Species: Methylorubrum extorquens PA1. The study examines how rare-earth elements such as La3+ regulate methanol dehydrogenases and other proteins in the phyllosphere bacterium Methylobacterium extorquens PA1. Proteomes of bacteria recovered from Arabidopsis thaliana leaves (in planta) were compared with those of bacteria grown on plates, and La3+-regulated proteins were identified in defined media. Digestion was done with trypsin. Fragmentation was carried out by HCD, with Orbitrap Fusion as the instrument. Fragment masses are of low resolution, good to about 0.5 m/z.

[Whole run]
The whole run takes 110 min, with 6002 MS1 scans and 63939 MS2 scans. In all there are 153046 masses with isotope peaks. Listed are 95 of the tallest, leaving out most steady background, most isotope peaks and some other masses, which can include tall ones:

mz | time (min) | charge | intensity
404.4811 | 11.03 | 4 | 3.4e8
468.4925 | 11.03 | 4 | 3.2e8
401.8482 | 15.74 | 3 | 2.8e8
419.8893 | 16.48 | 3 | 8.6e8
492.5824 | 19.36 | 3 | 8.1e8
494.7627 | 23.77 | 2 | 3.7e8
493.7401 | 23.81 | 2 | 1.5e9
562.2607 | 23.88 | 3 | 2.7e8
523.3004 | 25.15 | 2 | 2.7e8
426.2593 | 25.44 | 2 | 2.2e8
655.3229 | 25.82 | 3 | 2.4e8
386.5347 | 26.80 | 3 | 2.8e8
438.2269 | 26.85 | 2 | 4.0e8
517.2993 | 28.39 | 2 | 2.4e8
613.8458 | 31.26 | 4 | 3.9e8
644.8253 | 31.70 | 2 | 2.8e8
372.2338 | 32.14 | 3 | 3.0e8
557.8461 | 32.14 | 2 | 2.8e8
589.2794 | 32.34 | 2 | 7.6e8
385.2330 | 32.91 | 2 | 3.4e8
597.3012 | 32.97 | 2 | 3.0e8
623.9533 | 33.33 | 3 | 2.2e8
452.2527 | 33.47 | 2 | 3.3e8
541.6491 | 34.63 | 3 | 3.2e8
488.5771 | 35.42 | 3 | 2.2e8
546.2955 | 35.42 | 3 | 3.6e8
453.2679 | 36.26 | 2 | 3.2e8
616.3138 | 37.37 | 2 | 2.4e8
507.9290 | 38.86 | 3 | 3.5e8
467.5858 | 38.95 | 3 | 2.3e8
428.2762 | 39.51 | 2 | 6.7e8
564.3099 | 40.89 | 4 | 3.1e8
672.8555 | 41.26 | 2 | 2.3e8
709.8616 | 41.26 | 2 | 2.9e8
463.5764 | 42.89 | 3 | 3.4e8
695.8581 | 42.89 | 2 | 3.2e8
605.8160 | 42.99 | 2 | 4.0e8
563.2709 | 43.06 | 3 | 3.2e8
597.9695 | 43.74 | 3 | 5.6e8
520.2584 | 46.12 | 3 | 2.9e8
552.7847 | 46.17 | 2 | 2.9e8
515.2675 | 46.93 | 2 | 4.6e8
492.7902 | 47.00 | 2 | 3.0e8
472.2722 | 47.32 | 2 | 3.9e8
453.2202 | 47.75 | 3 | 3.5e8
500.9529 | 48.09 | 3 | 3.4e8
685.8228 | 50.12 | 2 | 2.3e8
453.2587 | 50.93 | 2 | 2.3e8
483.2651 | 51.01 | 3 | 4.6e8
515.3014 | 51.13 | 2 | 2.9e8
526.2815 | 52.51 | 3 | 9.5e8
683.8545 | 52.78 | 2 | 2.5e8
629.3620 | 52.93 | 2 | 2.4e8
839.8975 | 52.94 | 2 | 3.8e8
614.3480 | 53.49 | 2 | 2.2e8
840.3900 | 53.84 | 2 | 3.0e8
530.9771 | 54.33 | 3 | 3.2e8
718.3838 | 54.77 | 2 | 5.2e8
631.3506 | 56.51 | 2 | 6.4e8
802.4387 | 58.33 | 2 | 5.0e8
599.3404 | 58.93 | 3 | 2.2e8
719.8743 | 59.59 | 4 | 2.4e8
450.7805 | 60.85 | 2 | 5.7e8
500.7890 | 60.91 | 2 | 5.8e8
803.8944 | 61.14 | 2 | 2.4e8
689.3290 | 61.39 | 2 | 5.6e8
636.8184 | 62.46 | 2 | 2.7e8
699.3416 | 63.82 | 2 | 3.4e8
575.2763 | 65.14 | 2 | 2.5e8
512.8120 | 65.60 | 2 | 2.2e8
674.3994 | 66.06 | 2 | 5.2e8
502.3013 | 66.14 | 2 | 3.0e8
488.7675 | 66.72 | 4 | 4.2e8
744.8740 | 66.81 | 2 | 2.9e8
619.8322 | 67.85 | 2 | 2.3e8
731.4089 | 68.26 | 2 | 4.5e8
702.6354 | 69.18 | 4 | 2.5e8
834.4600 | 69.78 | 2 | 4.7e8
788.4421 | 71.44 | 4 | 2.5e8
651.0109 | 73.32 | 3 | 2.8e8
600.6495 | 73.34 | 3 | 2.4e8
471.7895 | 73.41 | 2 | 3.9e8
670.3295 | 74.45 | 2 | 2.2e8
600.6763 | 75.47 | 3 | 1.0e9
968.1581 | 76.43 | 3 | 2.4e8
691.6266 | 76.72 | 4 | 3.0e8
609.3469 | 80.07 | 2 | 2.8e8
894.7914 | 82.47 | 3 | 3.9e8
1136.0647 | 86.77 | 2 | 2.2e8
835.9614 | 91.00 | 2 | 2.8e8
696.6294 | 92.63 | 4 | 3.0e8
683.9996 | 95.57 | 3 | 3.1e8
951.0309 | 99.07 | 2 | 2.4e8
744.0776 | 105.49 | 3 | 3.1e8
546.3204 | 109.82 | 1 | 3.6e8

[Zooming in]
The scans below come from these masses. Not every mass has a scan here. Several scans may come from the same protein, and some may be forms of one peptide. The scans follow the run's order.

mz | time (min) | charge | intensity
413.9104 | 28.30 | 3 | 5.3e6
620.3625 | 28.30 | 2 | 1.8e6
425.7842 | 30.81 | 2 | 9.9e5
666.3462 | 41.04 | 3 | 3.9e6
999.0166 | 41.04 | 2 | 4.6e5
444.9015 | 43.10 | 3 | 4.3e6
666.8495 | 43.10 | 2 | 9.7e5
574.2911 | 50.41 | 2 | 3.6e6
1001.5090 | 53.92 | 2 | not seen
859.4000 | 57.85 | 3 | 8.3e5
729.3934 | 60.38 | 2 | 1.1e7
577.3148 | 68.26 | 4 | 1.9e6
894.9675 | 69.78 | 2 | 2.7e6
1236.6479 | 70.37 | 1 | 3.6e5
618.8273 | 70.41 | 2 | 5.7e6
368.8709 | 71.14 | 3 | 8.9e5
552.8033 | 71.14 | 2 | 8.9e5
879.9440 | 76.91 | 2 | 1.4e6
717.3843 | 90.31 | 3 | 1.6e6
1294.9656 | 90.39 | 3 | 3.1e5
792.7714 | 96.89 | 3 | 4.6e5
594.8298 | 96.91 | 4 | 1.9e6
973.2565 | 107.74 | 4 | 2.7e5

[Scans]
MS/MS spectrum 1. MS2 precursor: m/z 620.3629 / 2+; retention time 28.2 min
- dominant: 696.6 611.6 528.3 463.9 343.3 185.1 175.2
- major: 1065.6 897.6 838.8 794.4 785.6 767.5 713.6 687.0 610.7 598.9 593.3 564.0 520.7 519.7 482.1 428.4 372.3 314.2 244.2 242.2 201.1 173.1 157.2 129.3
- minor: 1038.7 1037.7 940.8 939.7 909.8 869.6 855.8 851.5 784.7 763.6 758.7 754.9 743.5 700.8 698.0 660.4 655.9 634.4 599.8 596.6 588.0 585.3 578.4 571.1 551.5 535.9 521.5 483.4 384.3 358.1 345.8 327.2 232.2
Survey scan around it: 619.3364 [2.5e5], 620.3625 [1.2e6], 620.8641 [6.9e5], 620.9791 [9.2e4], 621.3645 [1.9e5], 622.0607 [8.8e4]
Fragment assignments: 611.6 = precursor-18^2, 463.9 = y9^2, 175.2 = y1, 343.3 = y3, 185.1 = b2, 528.3 = y10^2, 428.4 = y8^2, 1065.6 = b11, 564.0 = y11^2, 897.6 = b9, 157.2 = a2, 314.2 = b3, 713.6 = y6, 869.6 = a9
Candidate: LAEAAATLRPAR
Estimated confidence: very strong, 99%
Other candidates: -
Protein: 2-dehydro-3-deoxy-phosphogluconate aldolase (eda, A0AAX3WKK6, Methylorubrum extorquens)

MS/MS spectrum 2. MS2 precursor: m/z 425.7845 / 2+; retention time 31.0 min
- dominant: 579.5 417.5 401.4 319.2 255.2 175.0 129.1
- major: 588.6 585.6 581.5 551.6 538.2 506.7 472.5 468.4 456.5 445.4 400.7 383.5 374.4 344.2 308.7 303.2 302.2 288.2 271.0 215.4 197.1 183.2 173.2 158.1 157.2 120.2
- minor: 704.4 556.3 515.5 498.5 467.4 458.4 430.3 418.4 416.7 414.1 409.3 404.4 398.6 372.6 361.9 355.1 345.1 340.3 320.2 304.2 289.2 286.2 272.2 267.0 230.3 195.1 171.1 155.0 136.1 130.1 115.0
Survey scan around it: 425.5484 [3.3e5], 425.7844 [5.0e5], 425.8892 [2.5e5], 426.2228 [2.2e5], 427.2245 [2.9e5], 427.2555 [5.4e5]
Fragment assignments: 175.0 = y1, 129.1 = a1, 579.5 = b5, 468.4 = y4, 383.5 = b3, 157.2 = y1-18, 581.5 = y5
Candidate: RLIPVPR
Estimated confidence: weak, 40%
Other candidates: -
Protein: ATP-binding protein (KEC54_23700, A0AAX3WDA8, Methylorubrum extorquens), if the peptide is right

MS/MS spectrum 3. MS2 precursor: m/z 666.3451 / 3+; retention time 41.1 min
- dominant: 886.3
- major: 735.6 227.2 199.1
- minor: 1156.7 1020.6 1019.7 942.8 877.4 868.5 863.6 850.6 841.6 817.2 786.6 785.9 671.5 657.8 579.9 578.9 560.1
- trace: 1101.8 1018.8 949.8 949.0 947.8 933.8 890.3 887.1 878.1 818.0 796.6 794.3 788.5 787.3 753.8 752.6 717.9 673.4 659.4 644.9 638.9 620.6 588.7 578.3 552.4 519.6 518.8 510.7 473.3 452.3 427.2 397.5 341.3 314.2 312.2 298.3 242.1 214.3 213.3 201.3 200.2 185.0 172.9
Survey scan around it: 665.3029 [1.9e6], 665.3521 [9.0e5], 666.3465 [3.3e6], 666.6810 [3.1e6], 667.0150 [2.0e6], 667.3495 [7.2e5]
Fragment assignments: 886.3 = y18^2, 199.1 = a2, 227.2 = b2, 735.6 = y15^2, 850.6 = y17^2, 785.9 = y16^2, 841.6 = b9, 877.4 = y18-18^2 or y18-17^2, 942.8 = y19^2, 578.9 = y11^2, 1019.7 = y10, 863.6 = y8, 1156.7 = y11, 1020.6 = y10 iso1, 671.5 = y13^2, 298.3 = b3, 673.4 = y6-18, 796.6 = b17^2, 620.6 = y5
Candidate: IIAETGAGQHGVATATLC[Carbamidomethyl]AR
Estimated confidence: very strong, 99%
Other candidates: -
Protein: Tryptophan synthase beta chain (trpB, B7L1H4, Methylorubrum extorquens)

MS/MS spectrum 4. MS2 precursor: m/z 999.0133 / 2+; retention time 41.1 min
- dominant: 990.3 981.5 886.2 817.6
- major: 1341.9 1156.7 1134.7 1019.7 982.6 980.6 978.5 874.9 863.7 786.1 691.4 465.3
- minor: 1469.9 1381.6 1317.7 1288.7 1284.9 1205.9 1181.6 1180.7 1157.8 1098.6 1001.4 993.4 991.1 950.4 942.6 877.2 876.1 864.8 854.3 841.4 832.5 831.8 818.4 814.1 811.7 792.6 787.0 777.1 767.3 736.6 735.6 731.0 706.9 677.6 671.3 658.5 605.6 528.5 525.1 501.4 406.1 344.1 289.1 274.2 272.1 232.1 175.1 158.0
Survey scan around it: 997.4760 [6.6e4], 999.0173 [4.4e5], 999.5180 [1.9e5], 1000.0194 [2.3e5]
Same neutral mass as scan 3, at another charge and at about the same time. Recurring here: scan 3's b9, y8, y10, y11, y15^2, y16^2, y18^2 and y19^2.
Fragment assignments: 990.3 = precursor-18^2, 886.2 = y18^2, 1019.7 = y10, 863.7 = y8, 786.1 = y16^2, 978.5 = b10, 1341.9 = y13, 691.4 = y6, 1156.7 = y11, 1134.7 = b12, 406.1 = y3, 735.6 = y15^2, 1157.8 = y11 iso1, 1288.7 = b14-18, 528.5 = b5, 841.4 = b9, 1469.9 = y15, 706.9 = y14^2, 942.6 = y19^2, 501.4 = y4-18 or y10-18^2, 1284.9 = y12, 1205.9 = b13, 175.1 = y1, 792.6 = y7, 864.8 = y8 iso1
Candidate: IIAETGAGQHGVATATLC[Carbamidomethyl]AR
Estimated confidence: very strong, 99%
Other candidates: -
Protein: Tryptophan synthase beta chain (trpB, B7L1H4, Methylorubrum extorquens)

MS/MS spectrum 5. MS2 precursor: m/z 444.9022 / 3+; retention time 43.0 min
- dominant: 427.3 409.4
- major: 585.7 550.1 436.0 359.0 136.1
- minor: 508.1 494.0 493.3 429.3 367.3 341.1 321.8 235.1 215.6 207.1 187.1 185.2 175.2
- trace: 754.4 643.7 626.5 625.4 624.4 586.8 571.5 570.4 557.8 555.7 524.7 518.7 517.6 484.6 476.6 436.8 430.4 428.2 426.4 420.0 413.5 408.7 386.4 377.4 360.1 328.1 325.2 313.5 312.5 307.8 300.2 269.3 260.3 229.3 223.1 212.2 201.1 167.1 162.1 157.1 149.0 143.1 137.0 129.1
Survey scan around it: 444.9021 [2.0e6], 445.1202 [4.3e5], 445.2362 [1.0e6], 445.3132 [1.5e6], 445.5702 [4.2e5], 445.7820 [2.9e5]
Fragment assignments: 550.1 = y9^2, 136.1 = immonium Y, 585.7 = y10^2, 436.0 = y7^2, 207.1 = a2, 367.3 = y9^3, 321.8 = y5^2, 493.3 = y8^2, 175.2 = y1, 235.1 = b2, 157.1 = y1-18
Candidate: YALDVEPDRVR
Estimated confidence: very strong, 99%
Other candidates: -
Protein: ATP-binding protein (KEC54_23700, A0AAX3WDA8, Methylorubrum extorquens)

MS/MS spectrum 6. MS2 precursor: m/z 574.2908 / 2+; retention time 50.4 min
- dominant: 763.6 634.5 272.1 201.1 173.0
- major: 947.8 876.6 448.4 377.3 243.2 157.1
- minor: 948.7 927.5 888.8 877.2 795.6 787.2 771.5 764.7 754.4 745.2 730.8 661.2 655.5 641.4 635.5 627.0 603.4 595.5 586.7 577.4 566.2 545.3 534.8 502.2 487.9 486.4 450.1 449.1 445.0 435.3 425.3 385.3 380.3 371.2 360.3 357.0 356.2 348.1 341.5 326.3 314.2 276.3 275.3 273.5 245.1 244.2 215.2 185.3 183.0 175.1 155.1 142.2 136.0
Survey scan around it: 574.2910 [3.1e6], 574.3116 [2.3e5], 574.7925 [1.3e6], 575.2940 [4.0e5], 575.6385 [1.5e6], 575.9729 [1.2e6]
Fragment assignments: 634.5 = y5, 272.1 = b3, 201.1 = b2, 763.6 = y6, 173.0 = a2, 448.4 = y4, 947.8 = y8, 377.3 = y3, 876.6 = y7, 157.1 = y1-18, 764.7 = y6 iso1, 175.1 = y1, 385.3 = b4, 183.0 = b2-18, 486.4 = a5, 948.7 = y8 iso1, 771.5 = b7, 635.5 = y5 iso1, 360.3 = y3-17
Candidate: AEALEWATTR
Estimated confidence: very strong, 99%
Other candidates: -
Protein: ATP-binding protein (KEC54_23700, A0AAX3WDA8, Methylorubrum extorquens)

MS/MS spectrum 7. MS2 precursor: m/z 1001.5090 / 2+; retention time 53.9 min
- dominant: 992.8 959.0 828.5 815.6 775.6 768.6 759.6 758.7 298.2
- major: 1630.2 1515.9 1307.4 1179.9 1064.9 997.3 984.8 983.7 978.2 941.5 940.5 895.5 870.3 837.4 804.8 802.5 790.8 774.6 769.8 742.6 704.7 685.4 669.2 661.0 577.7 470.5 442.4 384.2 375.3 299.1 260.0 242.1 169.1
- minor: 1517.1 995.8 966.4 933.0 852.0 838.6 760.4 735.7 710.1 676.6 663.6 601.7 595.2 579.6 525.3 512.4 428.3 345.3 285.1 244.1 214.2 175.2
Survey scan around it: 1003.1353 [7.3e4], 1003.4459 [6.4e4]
Fragment assignments: 992.8 = precursor-18^2, 815.6 = y15^2, 758.7 = y14^2, 1515.9 = y14, 242.1 = b3-18, 940.5 = b10, 260.0 = b3, 470.5 = b5-17, 742.6 = a8, 710.1 = y13^2, 676.6 = y6, 345.3 = a4, 175.2 = y1, 1517.1 = y14 iso1
Candidate: STAINPGEAVEEKVSLSDR
Estimated confidence: very strong, 99%
Other candidates: -
Protein: ATP-binding protein (KEC54_23700, A0AAX3WDA8, Methylorubrum extorquens)

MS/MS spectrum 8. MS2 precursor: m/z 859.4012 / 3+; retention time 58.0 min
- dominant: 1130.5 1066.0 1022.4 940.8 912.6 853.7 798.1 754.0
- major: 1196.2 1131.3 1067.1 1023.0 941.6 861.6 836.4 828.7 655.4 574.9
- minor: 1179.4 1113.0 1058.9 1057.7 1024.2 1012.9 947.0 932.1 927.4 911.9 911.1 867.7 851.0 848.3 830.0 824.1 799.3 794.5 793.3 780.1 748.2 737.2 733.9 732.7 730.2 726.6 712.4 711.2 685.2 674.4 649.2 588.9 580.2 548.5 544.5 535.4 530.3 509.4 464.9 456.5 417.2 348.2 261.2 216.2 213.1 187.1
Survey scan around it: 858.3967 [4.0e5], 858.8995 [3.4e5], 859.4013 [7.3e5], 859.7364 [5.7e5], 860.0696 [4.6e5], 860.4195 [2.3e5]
Fragment assignments: 1066.0 = y18^2, 1022.4 = y17^2, 940.8 = y16^2, 853.7 = precursor-18^3, 754.0 = y19^3 or b7, 1130.5 = y19^2, 861.6 = y14^2, 574.9 = y14^3, 187.1 = b2, 548.5 = y9^2, 911.9 = y15^2, 793.3 = y13^2, 456.5 = y7^2
Candidate: ADMESYGTHYIGRPSPLYYAER
Estimated confidence: very strong, 99%
Other candidates: -
Protein: a variant or close relative of Tryptophan synthase beta chain (trpB, B7L1H4, Methylorubrum extorquens)

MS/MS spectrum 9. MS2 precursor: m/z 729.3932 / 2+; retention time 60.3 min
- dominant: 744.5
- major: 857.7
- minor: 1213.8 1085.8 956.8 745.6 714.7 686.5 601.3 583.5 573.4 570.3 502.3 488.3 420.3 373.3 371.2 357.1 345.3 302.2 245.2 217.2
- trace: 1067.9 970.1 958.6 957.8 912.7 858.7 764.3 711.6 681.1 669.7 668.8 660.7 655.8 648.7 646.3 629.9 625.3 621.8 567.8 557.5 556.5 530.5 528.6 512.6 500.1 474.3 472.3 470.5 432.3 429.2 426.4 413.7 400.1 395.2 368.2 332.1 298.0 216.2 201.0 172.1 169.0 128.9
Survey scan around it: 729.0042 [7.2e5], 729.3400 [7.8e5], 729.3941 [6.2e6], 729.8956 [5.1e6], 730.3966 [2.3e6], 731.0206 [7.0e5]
Fragment assignments: 744.5 = y7, 857.7 = y8, 601.3 = b6, 302.2 = b3, 217.2 = a2, 745.6 = y7 iso1, 956.8 = y9, 345.3 = a4, 714.7 = b7, 245.2 = b2, 583.5 = b6-18, 420.3 = y4, 502.3 = b5, 686.5 = a7, 1085.8 = y10, 1213.8 = y12, 573.4 = a6, 373.3 = b4, 957.8 = y9 iso1, 858.7 = y8 iso1, 474.3 = a5
Candidate: MLGAEVIPVQSGTR
Estimated confidence: very strong, 99%
Other candidates: -
Protein: Tryptophan synthase beta chain (trpB, B7L1H4, Methylorubrum extorquens)

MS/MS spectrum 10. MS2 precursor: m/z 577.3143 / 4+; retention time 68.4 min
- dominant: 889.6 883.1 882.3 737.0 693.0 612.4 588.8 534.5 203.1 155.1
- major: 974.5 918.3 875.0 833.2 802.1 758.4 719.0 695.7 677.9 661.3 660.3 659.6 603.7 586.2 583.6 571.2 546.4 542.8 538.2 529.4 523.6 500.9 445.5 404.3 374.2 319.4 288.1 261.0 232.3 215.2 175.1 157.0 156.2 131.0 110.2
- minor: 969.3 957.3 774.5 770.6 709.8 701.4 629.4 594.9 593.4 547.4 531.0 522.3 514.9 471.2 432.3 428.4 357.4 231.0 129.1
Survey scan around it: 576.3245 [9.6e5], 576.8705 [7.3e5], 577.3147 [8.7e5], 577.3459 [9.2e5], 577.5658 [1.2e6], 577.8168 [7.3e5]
Fragment assignments: 588.8 = y16^3, 889.6 = y8, 203.1 = a2, 882.3 = y16^2, 693.0 = y19^3, 612.4 = y17^3, 719.0 = y13^2, 659.6 = y6, 546.4 = y5, 758.4 = y7, 175.1 = y1, 232.3 = y2, 110.2 = immonium H, 319.4 = y3, 974.5 = y18^2, 215.2 = y2-17, 231.0 = b2, 432.3 = y4, 547.4 = y5 iso1, 709.8 = b13^2 or y13-18^2
Candidate: VMELAPTKPAEHLMVLNLSGR
Estimated confidence: very strong, 99%
Other candidates: -
Protein: Tryptophan synthase beta chain (trpB, B7L1H4, Methylorubrum extorquens)

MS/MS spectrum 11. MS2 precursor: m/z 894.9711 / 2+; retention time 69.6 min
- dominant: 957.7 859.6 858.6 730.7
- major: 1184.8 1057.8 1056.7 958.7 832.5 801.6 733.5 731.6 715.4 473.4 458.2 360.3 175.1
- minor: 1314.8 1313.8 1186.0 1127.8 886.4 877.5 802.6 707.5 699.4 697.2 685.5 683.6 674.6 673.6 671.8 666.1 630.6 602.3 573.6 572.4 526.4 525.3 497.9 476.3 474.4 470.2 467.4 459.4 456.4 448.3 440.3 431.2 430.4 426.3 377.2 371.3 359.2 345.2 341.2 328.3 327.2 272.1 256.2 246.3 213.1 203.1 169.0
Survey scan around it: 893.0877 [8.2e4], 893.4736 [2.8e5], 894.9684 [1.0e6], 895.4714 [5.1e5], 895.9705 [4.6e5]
Fragment assignments: 858.6 = y9, 957.7 = y10, 730.7 = y7, 859.6 = y9 iso1, 958.7 = y10 iso1, 473.4 = y4, 801.6 = y8, 175.1 = y1 or a2, 715.4 = b8-18, 1056.7 = y11, 1184.8 = y13, 360.3 = y3, 731.6 = y7 iso1, 832.5 = b9, 1057.8 = y11 iso1, 733.5 = b8, 673.6 = y6, 359.2 = b4-18, 377.2 = b4, 1186.0 = y13 iso1, 886.4 = precursor-18^2, 476.3 = b5, 802.6 = y8 iso1, 674.6 = y6 iso1, 246.3 = y2, 456.4 = y4-17, 448.3 = a5, 1127.8 = y12, 474.4 = y4 iso1, 572.4 = y5, 1313.8 = y14
Candidate: AMSSVEGAVVGAGTVLNAR
Estimated confidence: very strong, 99%
Other candidates: -
Protein: 2-dehydro-3-deoxy-phosphogluconate aldolase (eda, A0AAX3WKK6, Methylorubrum extorquens)

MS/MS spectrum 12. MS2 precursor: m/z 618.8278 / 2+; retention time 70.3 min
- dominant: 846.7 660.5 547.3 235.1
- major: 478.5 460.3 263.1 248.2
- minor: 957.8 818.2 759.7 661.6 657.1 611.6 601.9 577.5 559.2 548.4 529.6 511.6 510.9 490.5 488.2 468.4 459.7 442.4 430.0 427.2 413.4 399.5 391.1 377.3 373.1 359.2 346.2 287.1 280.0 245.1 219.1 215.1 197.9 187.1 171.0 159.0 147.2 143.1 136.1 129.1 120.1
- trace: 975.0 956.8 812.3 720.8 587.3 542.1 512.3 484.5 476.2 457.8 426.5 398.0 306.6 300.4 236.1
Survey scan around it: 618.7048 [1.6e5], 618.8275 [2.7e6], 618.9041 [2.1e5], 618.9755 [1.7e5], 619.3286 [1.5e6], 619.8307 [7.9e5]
Fragment assignments: 235.1 = a2, 660.5 = y6, 547.3 = y5, 846.7 = y8, 263.1 = b2, 248.2 = y2, 460.3 = b4-18, 478.5 = b4, 377.3 = y3, 759.7 = y7, 559.2 = b5-18, 359.2 = y3-18, 391.1 = b3, 577.5 = b5, 548.4 = y5 iso1, 120.1 = immonium F, 661.6 = y6 iso1, 129.1 = y1-18, 147.2 = y1, 245.1 = b2-18, 490.5 = y4
Candidate: DFQSVIGIETK
Estimated confidence: very strong, 99%
Other candidates: -
Protein: Tryptophan synthase beta chain (trpB, B7L1H4, Methylorubrum extorquens)

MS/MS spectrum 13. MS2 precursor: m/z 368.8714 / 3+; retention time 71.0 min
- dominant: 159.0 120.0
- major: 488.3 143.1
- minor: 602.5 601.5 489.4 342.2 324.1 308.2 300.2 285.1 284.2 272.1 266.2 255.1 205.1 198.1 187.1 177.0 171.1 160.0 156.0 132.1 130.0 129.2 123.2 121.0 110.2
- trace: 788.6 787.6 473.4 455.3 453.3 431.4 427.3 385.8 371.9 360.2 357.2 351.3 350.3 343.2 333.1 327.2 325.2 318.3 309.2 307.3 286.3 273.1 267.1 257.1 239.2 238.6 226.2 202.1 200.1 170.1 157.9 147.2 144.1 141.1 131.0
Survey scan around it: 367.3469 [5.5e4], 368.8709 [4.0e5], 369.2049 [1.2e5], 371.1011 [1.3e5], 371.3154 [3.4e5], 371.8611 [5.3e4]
Fragment assignments: 120.0 = immonium F, 159.0 = immonium W, 488.3 = y4, 284.2 = y2, 266.2 = y2-18, 130.0 = y1-17, 601.5 = y5, 205.1 = b2, 110.2 = immonium H, 187.1 = b2-18, 147.2 = y1, 318.3 = b3, 787.6 = y6, 431.4 = y3
Candidate: FGLWLGFHK
Estimated confidence: very strong, 99%
Other candidates: -
Protein: ATP-binding protein (KEC54_23700, A0AAX3WDA8, Methylorubrum extorquens)

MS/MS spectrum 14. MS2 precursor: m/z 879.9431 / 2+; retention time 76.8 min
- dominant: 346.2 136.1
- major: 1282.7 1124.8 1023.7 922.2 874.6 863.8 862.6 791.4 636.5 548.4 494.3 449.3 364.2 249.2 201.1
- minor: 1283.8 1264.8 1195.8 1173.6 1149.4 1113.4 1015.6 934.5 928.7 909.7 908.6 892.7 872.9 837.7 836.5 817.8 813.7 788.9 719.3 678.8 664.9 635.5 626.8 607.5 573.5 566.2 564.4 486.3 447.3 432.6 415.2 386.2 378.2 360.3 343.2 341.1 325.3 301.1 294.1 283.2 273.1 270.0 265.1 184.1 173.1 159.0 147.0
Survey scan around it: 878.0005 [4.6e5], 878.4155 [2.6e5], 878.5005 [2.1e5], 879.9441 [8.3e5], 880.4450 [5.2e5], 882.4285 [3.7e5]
Fragment assignments: 346.2 = b3-18, 136.1 = immonium Y, 364.2 = b3, 1282.7 = y12, 449.3 = a4, 1124.8 = y10, 494.3 = y4, 1023.7 = y9, 201.1 = b2, 1195.8 = y11, 908.6 = y8, 294.1 = y2, 1283.8 = y12 iso1, 635.5 = b6, 607.5 = y5, 173.1 = a2, 837.7 = y7, 564.4 = b5, 147.0 = y1
Candidate: VTYLSATDAETLEAFK
Estimated confidence: very strong, 99%
Other candidates: -
Protein: Tryptophan synthase beta chain (trpB, B7L1H4, Methylorubrum extorquens)

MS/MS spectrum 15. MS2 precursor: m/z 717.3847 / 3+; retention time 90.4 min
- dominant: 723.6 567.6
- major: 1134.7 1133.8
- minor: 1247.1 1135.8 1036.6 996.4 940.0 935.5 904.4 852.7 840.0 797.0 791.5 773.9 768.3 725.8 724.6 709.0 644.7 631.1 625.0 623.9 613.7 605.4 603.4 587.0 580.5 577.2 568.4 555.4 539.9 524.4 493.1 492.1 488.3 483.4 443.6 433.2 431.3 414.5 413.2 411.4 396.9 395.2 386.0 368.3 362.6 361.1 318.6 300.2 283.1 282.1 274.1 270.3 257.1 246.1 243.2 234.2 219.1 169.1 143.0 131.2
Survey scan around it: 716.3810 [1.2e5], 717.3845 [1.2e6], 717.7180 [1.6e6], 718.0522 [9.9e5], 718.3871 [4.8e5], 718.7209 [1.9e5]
Fragment assignments: 567.6 = y11^2, 723.6 = y7, 1133.8 = y11, 1134.7 = y11 iso1, 623.9 = y12^2, 904.4 = b8, 724.6 = y7 iso1, 852.7 = y8, 791.5 = b7, 274.1 = b2, 362.6 = y7^2, 709.0 = y14^2, 605.4 = b5, 234.2 = y2, 483.4 = y9^2, 1036.6 = y10, 555.4 = y5, 492.1 = b4
Candidate: LC[Carbamidomethyl]SMLEGIIPALEPAHALSK
Estimated confidence: very strong, 99%
Other candidates: -
Protein: Tryptophan synthase beta chain (trpB, B7L1H4, Methylorubrum extorquens)

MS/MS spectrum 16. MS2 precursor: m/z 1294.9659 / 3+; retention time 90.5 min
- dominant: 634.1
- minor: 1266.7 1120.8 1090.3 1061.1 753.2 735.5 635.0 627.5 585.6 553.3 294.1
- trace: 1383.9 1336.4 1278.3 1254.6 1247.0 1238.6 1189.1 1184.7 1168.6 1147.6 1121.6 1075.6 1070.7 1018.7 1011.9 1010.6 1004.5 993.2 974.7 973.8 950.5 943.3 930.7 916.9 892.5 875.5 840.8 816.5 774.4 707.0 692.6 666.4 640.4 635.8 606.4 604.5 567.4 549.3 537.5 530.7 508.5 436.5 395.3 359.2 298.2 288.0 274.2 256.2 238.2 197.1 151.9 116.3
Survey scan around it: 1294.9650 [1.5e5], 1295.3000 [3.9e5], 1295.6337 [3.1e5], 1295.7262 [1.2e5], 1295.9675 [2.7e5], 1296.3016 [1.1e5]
Fragment assignments: 634.1 = y12^2, 627.5 = y6, 1120.8 = y22^2, 753.2 = b8, 585.6 = y11^2, 1266.7 = y12, 553.3 = b6, 735.5 = b8-18, 606.4 = b7-18, 359.2 = b4, 256.2 = y2-18, 274.2 = y2
Candidate: AADTPPAEPAASPIPSAVPSPTGMNFAAPPVAC[Carbamidomethyl]DPGQAVR
Estimated confidence: strong, 90%
Other candidates: -
Protein: Uncharacterized protein (KEC54_26035, A0AAX3WGE8, Methylorubrum extorquens)

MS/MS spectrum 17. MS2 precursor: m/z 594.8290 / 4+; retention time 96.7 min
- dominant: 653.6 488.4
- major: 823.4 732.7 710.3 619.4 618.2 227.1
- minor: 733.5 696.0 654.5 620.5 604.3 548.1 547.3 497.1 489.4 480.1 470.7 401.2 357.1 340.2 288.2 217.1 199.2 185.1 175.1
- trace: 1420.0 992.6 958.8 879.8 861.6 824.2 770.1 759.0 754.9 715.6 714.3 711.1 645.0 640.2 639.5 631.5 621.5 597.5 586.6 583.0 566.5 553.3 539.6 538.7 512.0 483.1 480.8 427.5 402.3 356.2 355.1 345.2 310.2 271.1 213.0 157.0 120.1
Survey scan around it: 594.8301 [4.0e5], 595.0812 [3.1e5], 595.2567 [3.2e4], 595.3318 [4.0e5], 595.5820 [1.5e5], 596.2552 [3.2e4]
Fragment assignments: 653.6 = b11^2, 488.4 = y4, 710.3 = b12^2, 619.4 = y5, 618.2 = b10^2, 823.4 = b14^2, 732.7 = y6, 480.1 = y8^2, 175.1 = y1, 620.5 = y5 iso1, 497.1 = b8^2, 401.2 = y3, 733.5 = y6 iso1, 288.2 = y2, 489.4 = y4 iso1, 185.1 = a2, 553.3 = b9^2, 879.8 = b15^2, 992.6 = b8, 271.1 = y2-17, 861.6 = y7
Candidate: LVEIHREDIEALPELMSLLR
Estimated confidence: very strong, 99%
Other candidates: -
Protein: ATP-binding protein (KEC54_23700, A0AAX3WDA8, Methylorubrum extorquens)

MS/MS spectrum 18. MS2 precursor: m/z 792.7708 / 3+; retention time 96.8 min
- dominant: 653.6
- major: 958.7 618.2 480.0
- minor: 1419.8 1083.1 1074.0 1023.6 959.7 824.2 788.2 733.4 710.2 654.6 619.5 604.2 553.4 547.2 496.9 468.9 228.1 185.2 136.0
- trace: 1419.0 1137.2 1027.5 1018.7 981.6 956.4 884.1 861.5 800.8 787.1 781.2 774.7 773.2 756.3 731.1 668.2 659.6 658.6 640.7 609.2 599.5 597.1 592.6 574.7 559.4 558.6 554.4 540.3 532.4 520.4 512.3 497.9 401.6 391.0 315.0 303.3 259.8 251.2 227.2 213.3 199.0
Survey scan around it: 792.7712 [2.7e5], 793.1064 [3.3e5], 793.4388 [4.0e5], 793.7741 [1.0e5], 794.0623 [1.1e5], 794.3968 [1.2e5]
The same neutral mass as scan 17, at another charge and at about the same time. The peaks in common include scan 17's b8^2, b9^2, b10^2, b11^2, b12^2, y5, y7 and y8^2.
Fragment assignments: 653.6 = b11^2, 480.0 = y8^2, 618.2 = b10^2, 958.7 = y8, 496.9 = b8^2, 959.7 = y8 iso1, 710.2 = b12^2, 553.4 = b9^2, 619.5 = y5, 185.2 = a2, 861.5 = y7, 213.3 = b2
Candidate: LVEIHREDIEALPELMSLLR
Estimated confidence: very strong, 99%
Other candidates: -
Protein: ATP-binding protein (KEC54_23700, A0AAX3WDA8, Methylorubrum extorquens)

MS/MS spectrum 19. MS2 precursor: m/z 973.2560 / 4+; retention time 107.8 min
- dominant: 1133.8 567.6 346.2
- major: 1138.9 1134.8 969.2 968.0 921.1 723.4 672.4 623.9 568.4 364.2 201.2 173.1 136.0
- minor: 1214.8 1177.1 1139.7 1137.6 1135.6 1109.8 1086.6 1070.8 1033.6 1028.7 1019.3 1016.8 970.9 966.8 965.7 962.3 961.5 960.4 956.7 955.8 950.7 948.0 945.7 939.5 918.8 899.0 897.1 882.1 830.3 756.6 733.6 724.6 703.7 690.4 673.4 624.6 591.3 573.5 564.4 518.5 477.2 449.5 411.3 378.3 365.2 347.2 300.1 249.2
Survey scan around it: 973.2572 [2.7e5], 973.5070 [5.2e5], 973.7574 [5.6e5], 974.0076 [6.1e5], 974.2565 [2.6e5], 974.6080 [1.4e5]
Compared with scan 15, the neutral mass is about 1739.86 Da heavier. Recurring here: that scan's y7, y11, y11^2 and y12^2.
Fragment assignments: 567.6 = y11^2, 1133.8 = y11, 346.2 = b3-18, 136.0 = immonium Y, 364.2 = b3, 1134.8 = y11 iso1, 623.9 = y12^2, 201.2 = b2, 723.4 = y7, 173.1 = a2, 477.2 = b4, 347.2 = y3, 1109.8 = y31^3, 365.2 = b3 iso1, 1019.3 = y19^2, 564.4 = b5
Candidate: VTYLSATDAETLEAFKLC[Carbamidomethyl]SMLEGIIPALEPAHALSK
Estimated confidence: strong, 90%
Other candidates: -
Protein: Tryptophan synthase beta chain (trpB, B7L1H4, Methylorubrum extorquens)

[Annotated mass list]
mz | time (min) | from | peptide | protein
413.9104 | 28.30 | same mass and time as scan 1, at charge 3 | LAEAAATLRPAR | eda
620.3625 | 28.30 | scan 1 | LAEAAATLRPAR | eda
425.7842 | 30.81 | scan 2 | RLIPVPR (only a guess) | ATP-binding protein (A0AAX3WDA8), if the peptide is right
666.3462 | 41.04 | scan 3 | IIAETGAGQHGVATATLC[Carbamidomethyl]AR | trpB
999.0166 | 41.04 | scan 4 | IIAETGAGQHGVATATLC[Carbamidomethyl]AR | trpB
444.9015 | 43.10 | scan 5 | YALDVEPDRVR | ATP-binding protein (A0AAX3WDA8)
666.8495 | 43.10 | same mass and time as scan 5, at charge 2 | YALDVEPDRVR | ATP-binding protein (A0AAX3WDA8)
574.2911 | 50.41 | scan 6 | AEALEWATTR | ATP-binding protein (A0AAX3WDA8)
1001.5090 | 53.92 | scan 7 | STAINPGEAVEEKVSLSDR | ATP-binding protein (A0AAX3WDA8)
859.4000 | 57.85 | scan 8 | ADMESYGTHYIGRPSPLYYAER | a variant or close relative of trpB
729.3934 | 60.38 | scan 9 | MLGAEVIPVQSGTR | trpB
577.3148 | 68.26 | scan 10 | VMELAPTKPAEHLMVLNLSGR | trpB
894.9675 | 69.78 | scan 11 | AMSSVEGAVVGAGTVLNAR | eda
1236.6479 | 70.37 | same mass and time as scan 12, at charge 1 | DFQSVIGIETK | trpB
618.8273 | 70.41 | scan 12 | DFQSVIGIETK | trpB
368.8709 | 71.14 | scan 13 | FGLWLGFHK | ATP-binding protein (A0AAX3WDA8)
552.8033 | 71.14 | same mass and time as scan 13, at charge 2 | FGLWLGFHK | ATP-binding protein (A0AAX3WDA8)
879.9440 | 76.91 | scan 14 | VTYLSATDAETLEAFK | trpB
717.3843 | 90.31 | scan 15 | LC[Carbamidomethyl]SMLEGIIPALEPAHALSK | trpB
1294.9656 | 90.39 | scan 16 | AADTPPAEPAASPIPSAVPSPTGMNFAAPPVAC[Carbamidomethyl]DPGQAVR | Uncharacterized protein (A0AAX3WGE8)
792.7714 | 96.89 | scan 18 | LVEIHREDIEALPELMSLLR | ATP-binding protein (A0AAX3WDA8)
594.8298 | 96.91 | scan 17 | LVEIHREDIEALPELMSLLR | ATP-binding protein (A0AAX3WDA8)
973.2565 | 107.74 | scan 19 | VTYLSATDAETLEAFKLC[Carbamidomethyl]SMLEGIIPALEPAHALSK | trpB

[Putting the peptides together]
- Scans 1 and 11: 2 peptides of 2-dehydro-3-deoxy-phosphogluconate aldolase (eda, A0AAX3WKK6, Methylorubrum extorquens). These scans cover residues 55-73 and 195-206 of its 206 residues.
- Scans 3, 4, 8, 9, 10, 12, 14, 15 and 19: 8 peptides of Tryptophan synthase beta chain (trpB, B7L1H4, Methylorubrum extorquens) or of its close relatives.
- Scans 5, 6, 7, 13, 17 and 18: 5 peptides of ATP-binding protein (KEC54_23700, A0AAX3WDA8, Methylorubrum extorquens). These scans cover residues 126-145, 207-234 and 251-271 of its 296 residues. Scan 2 may belong here too.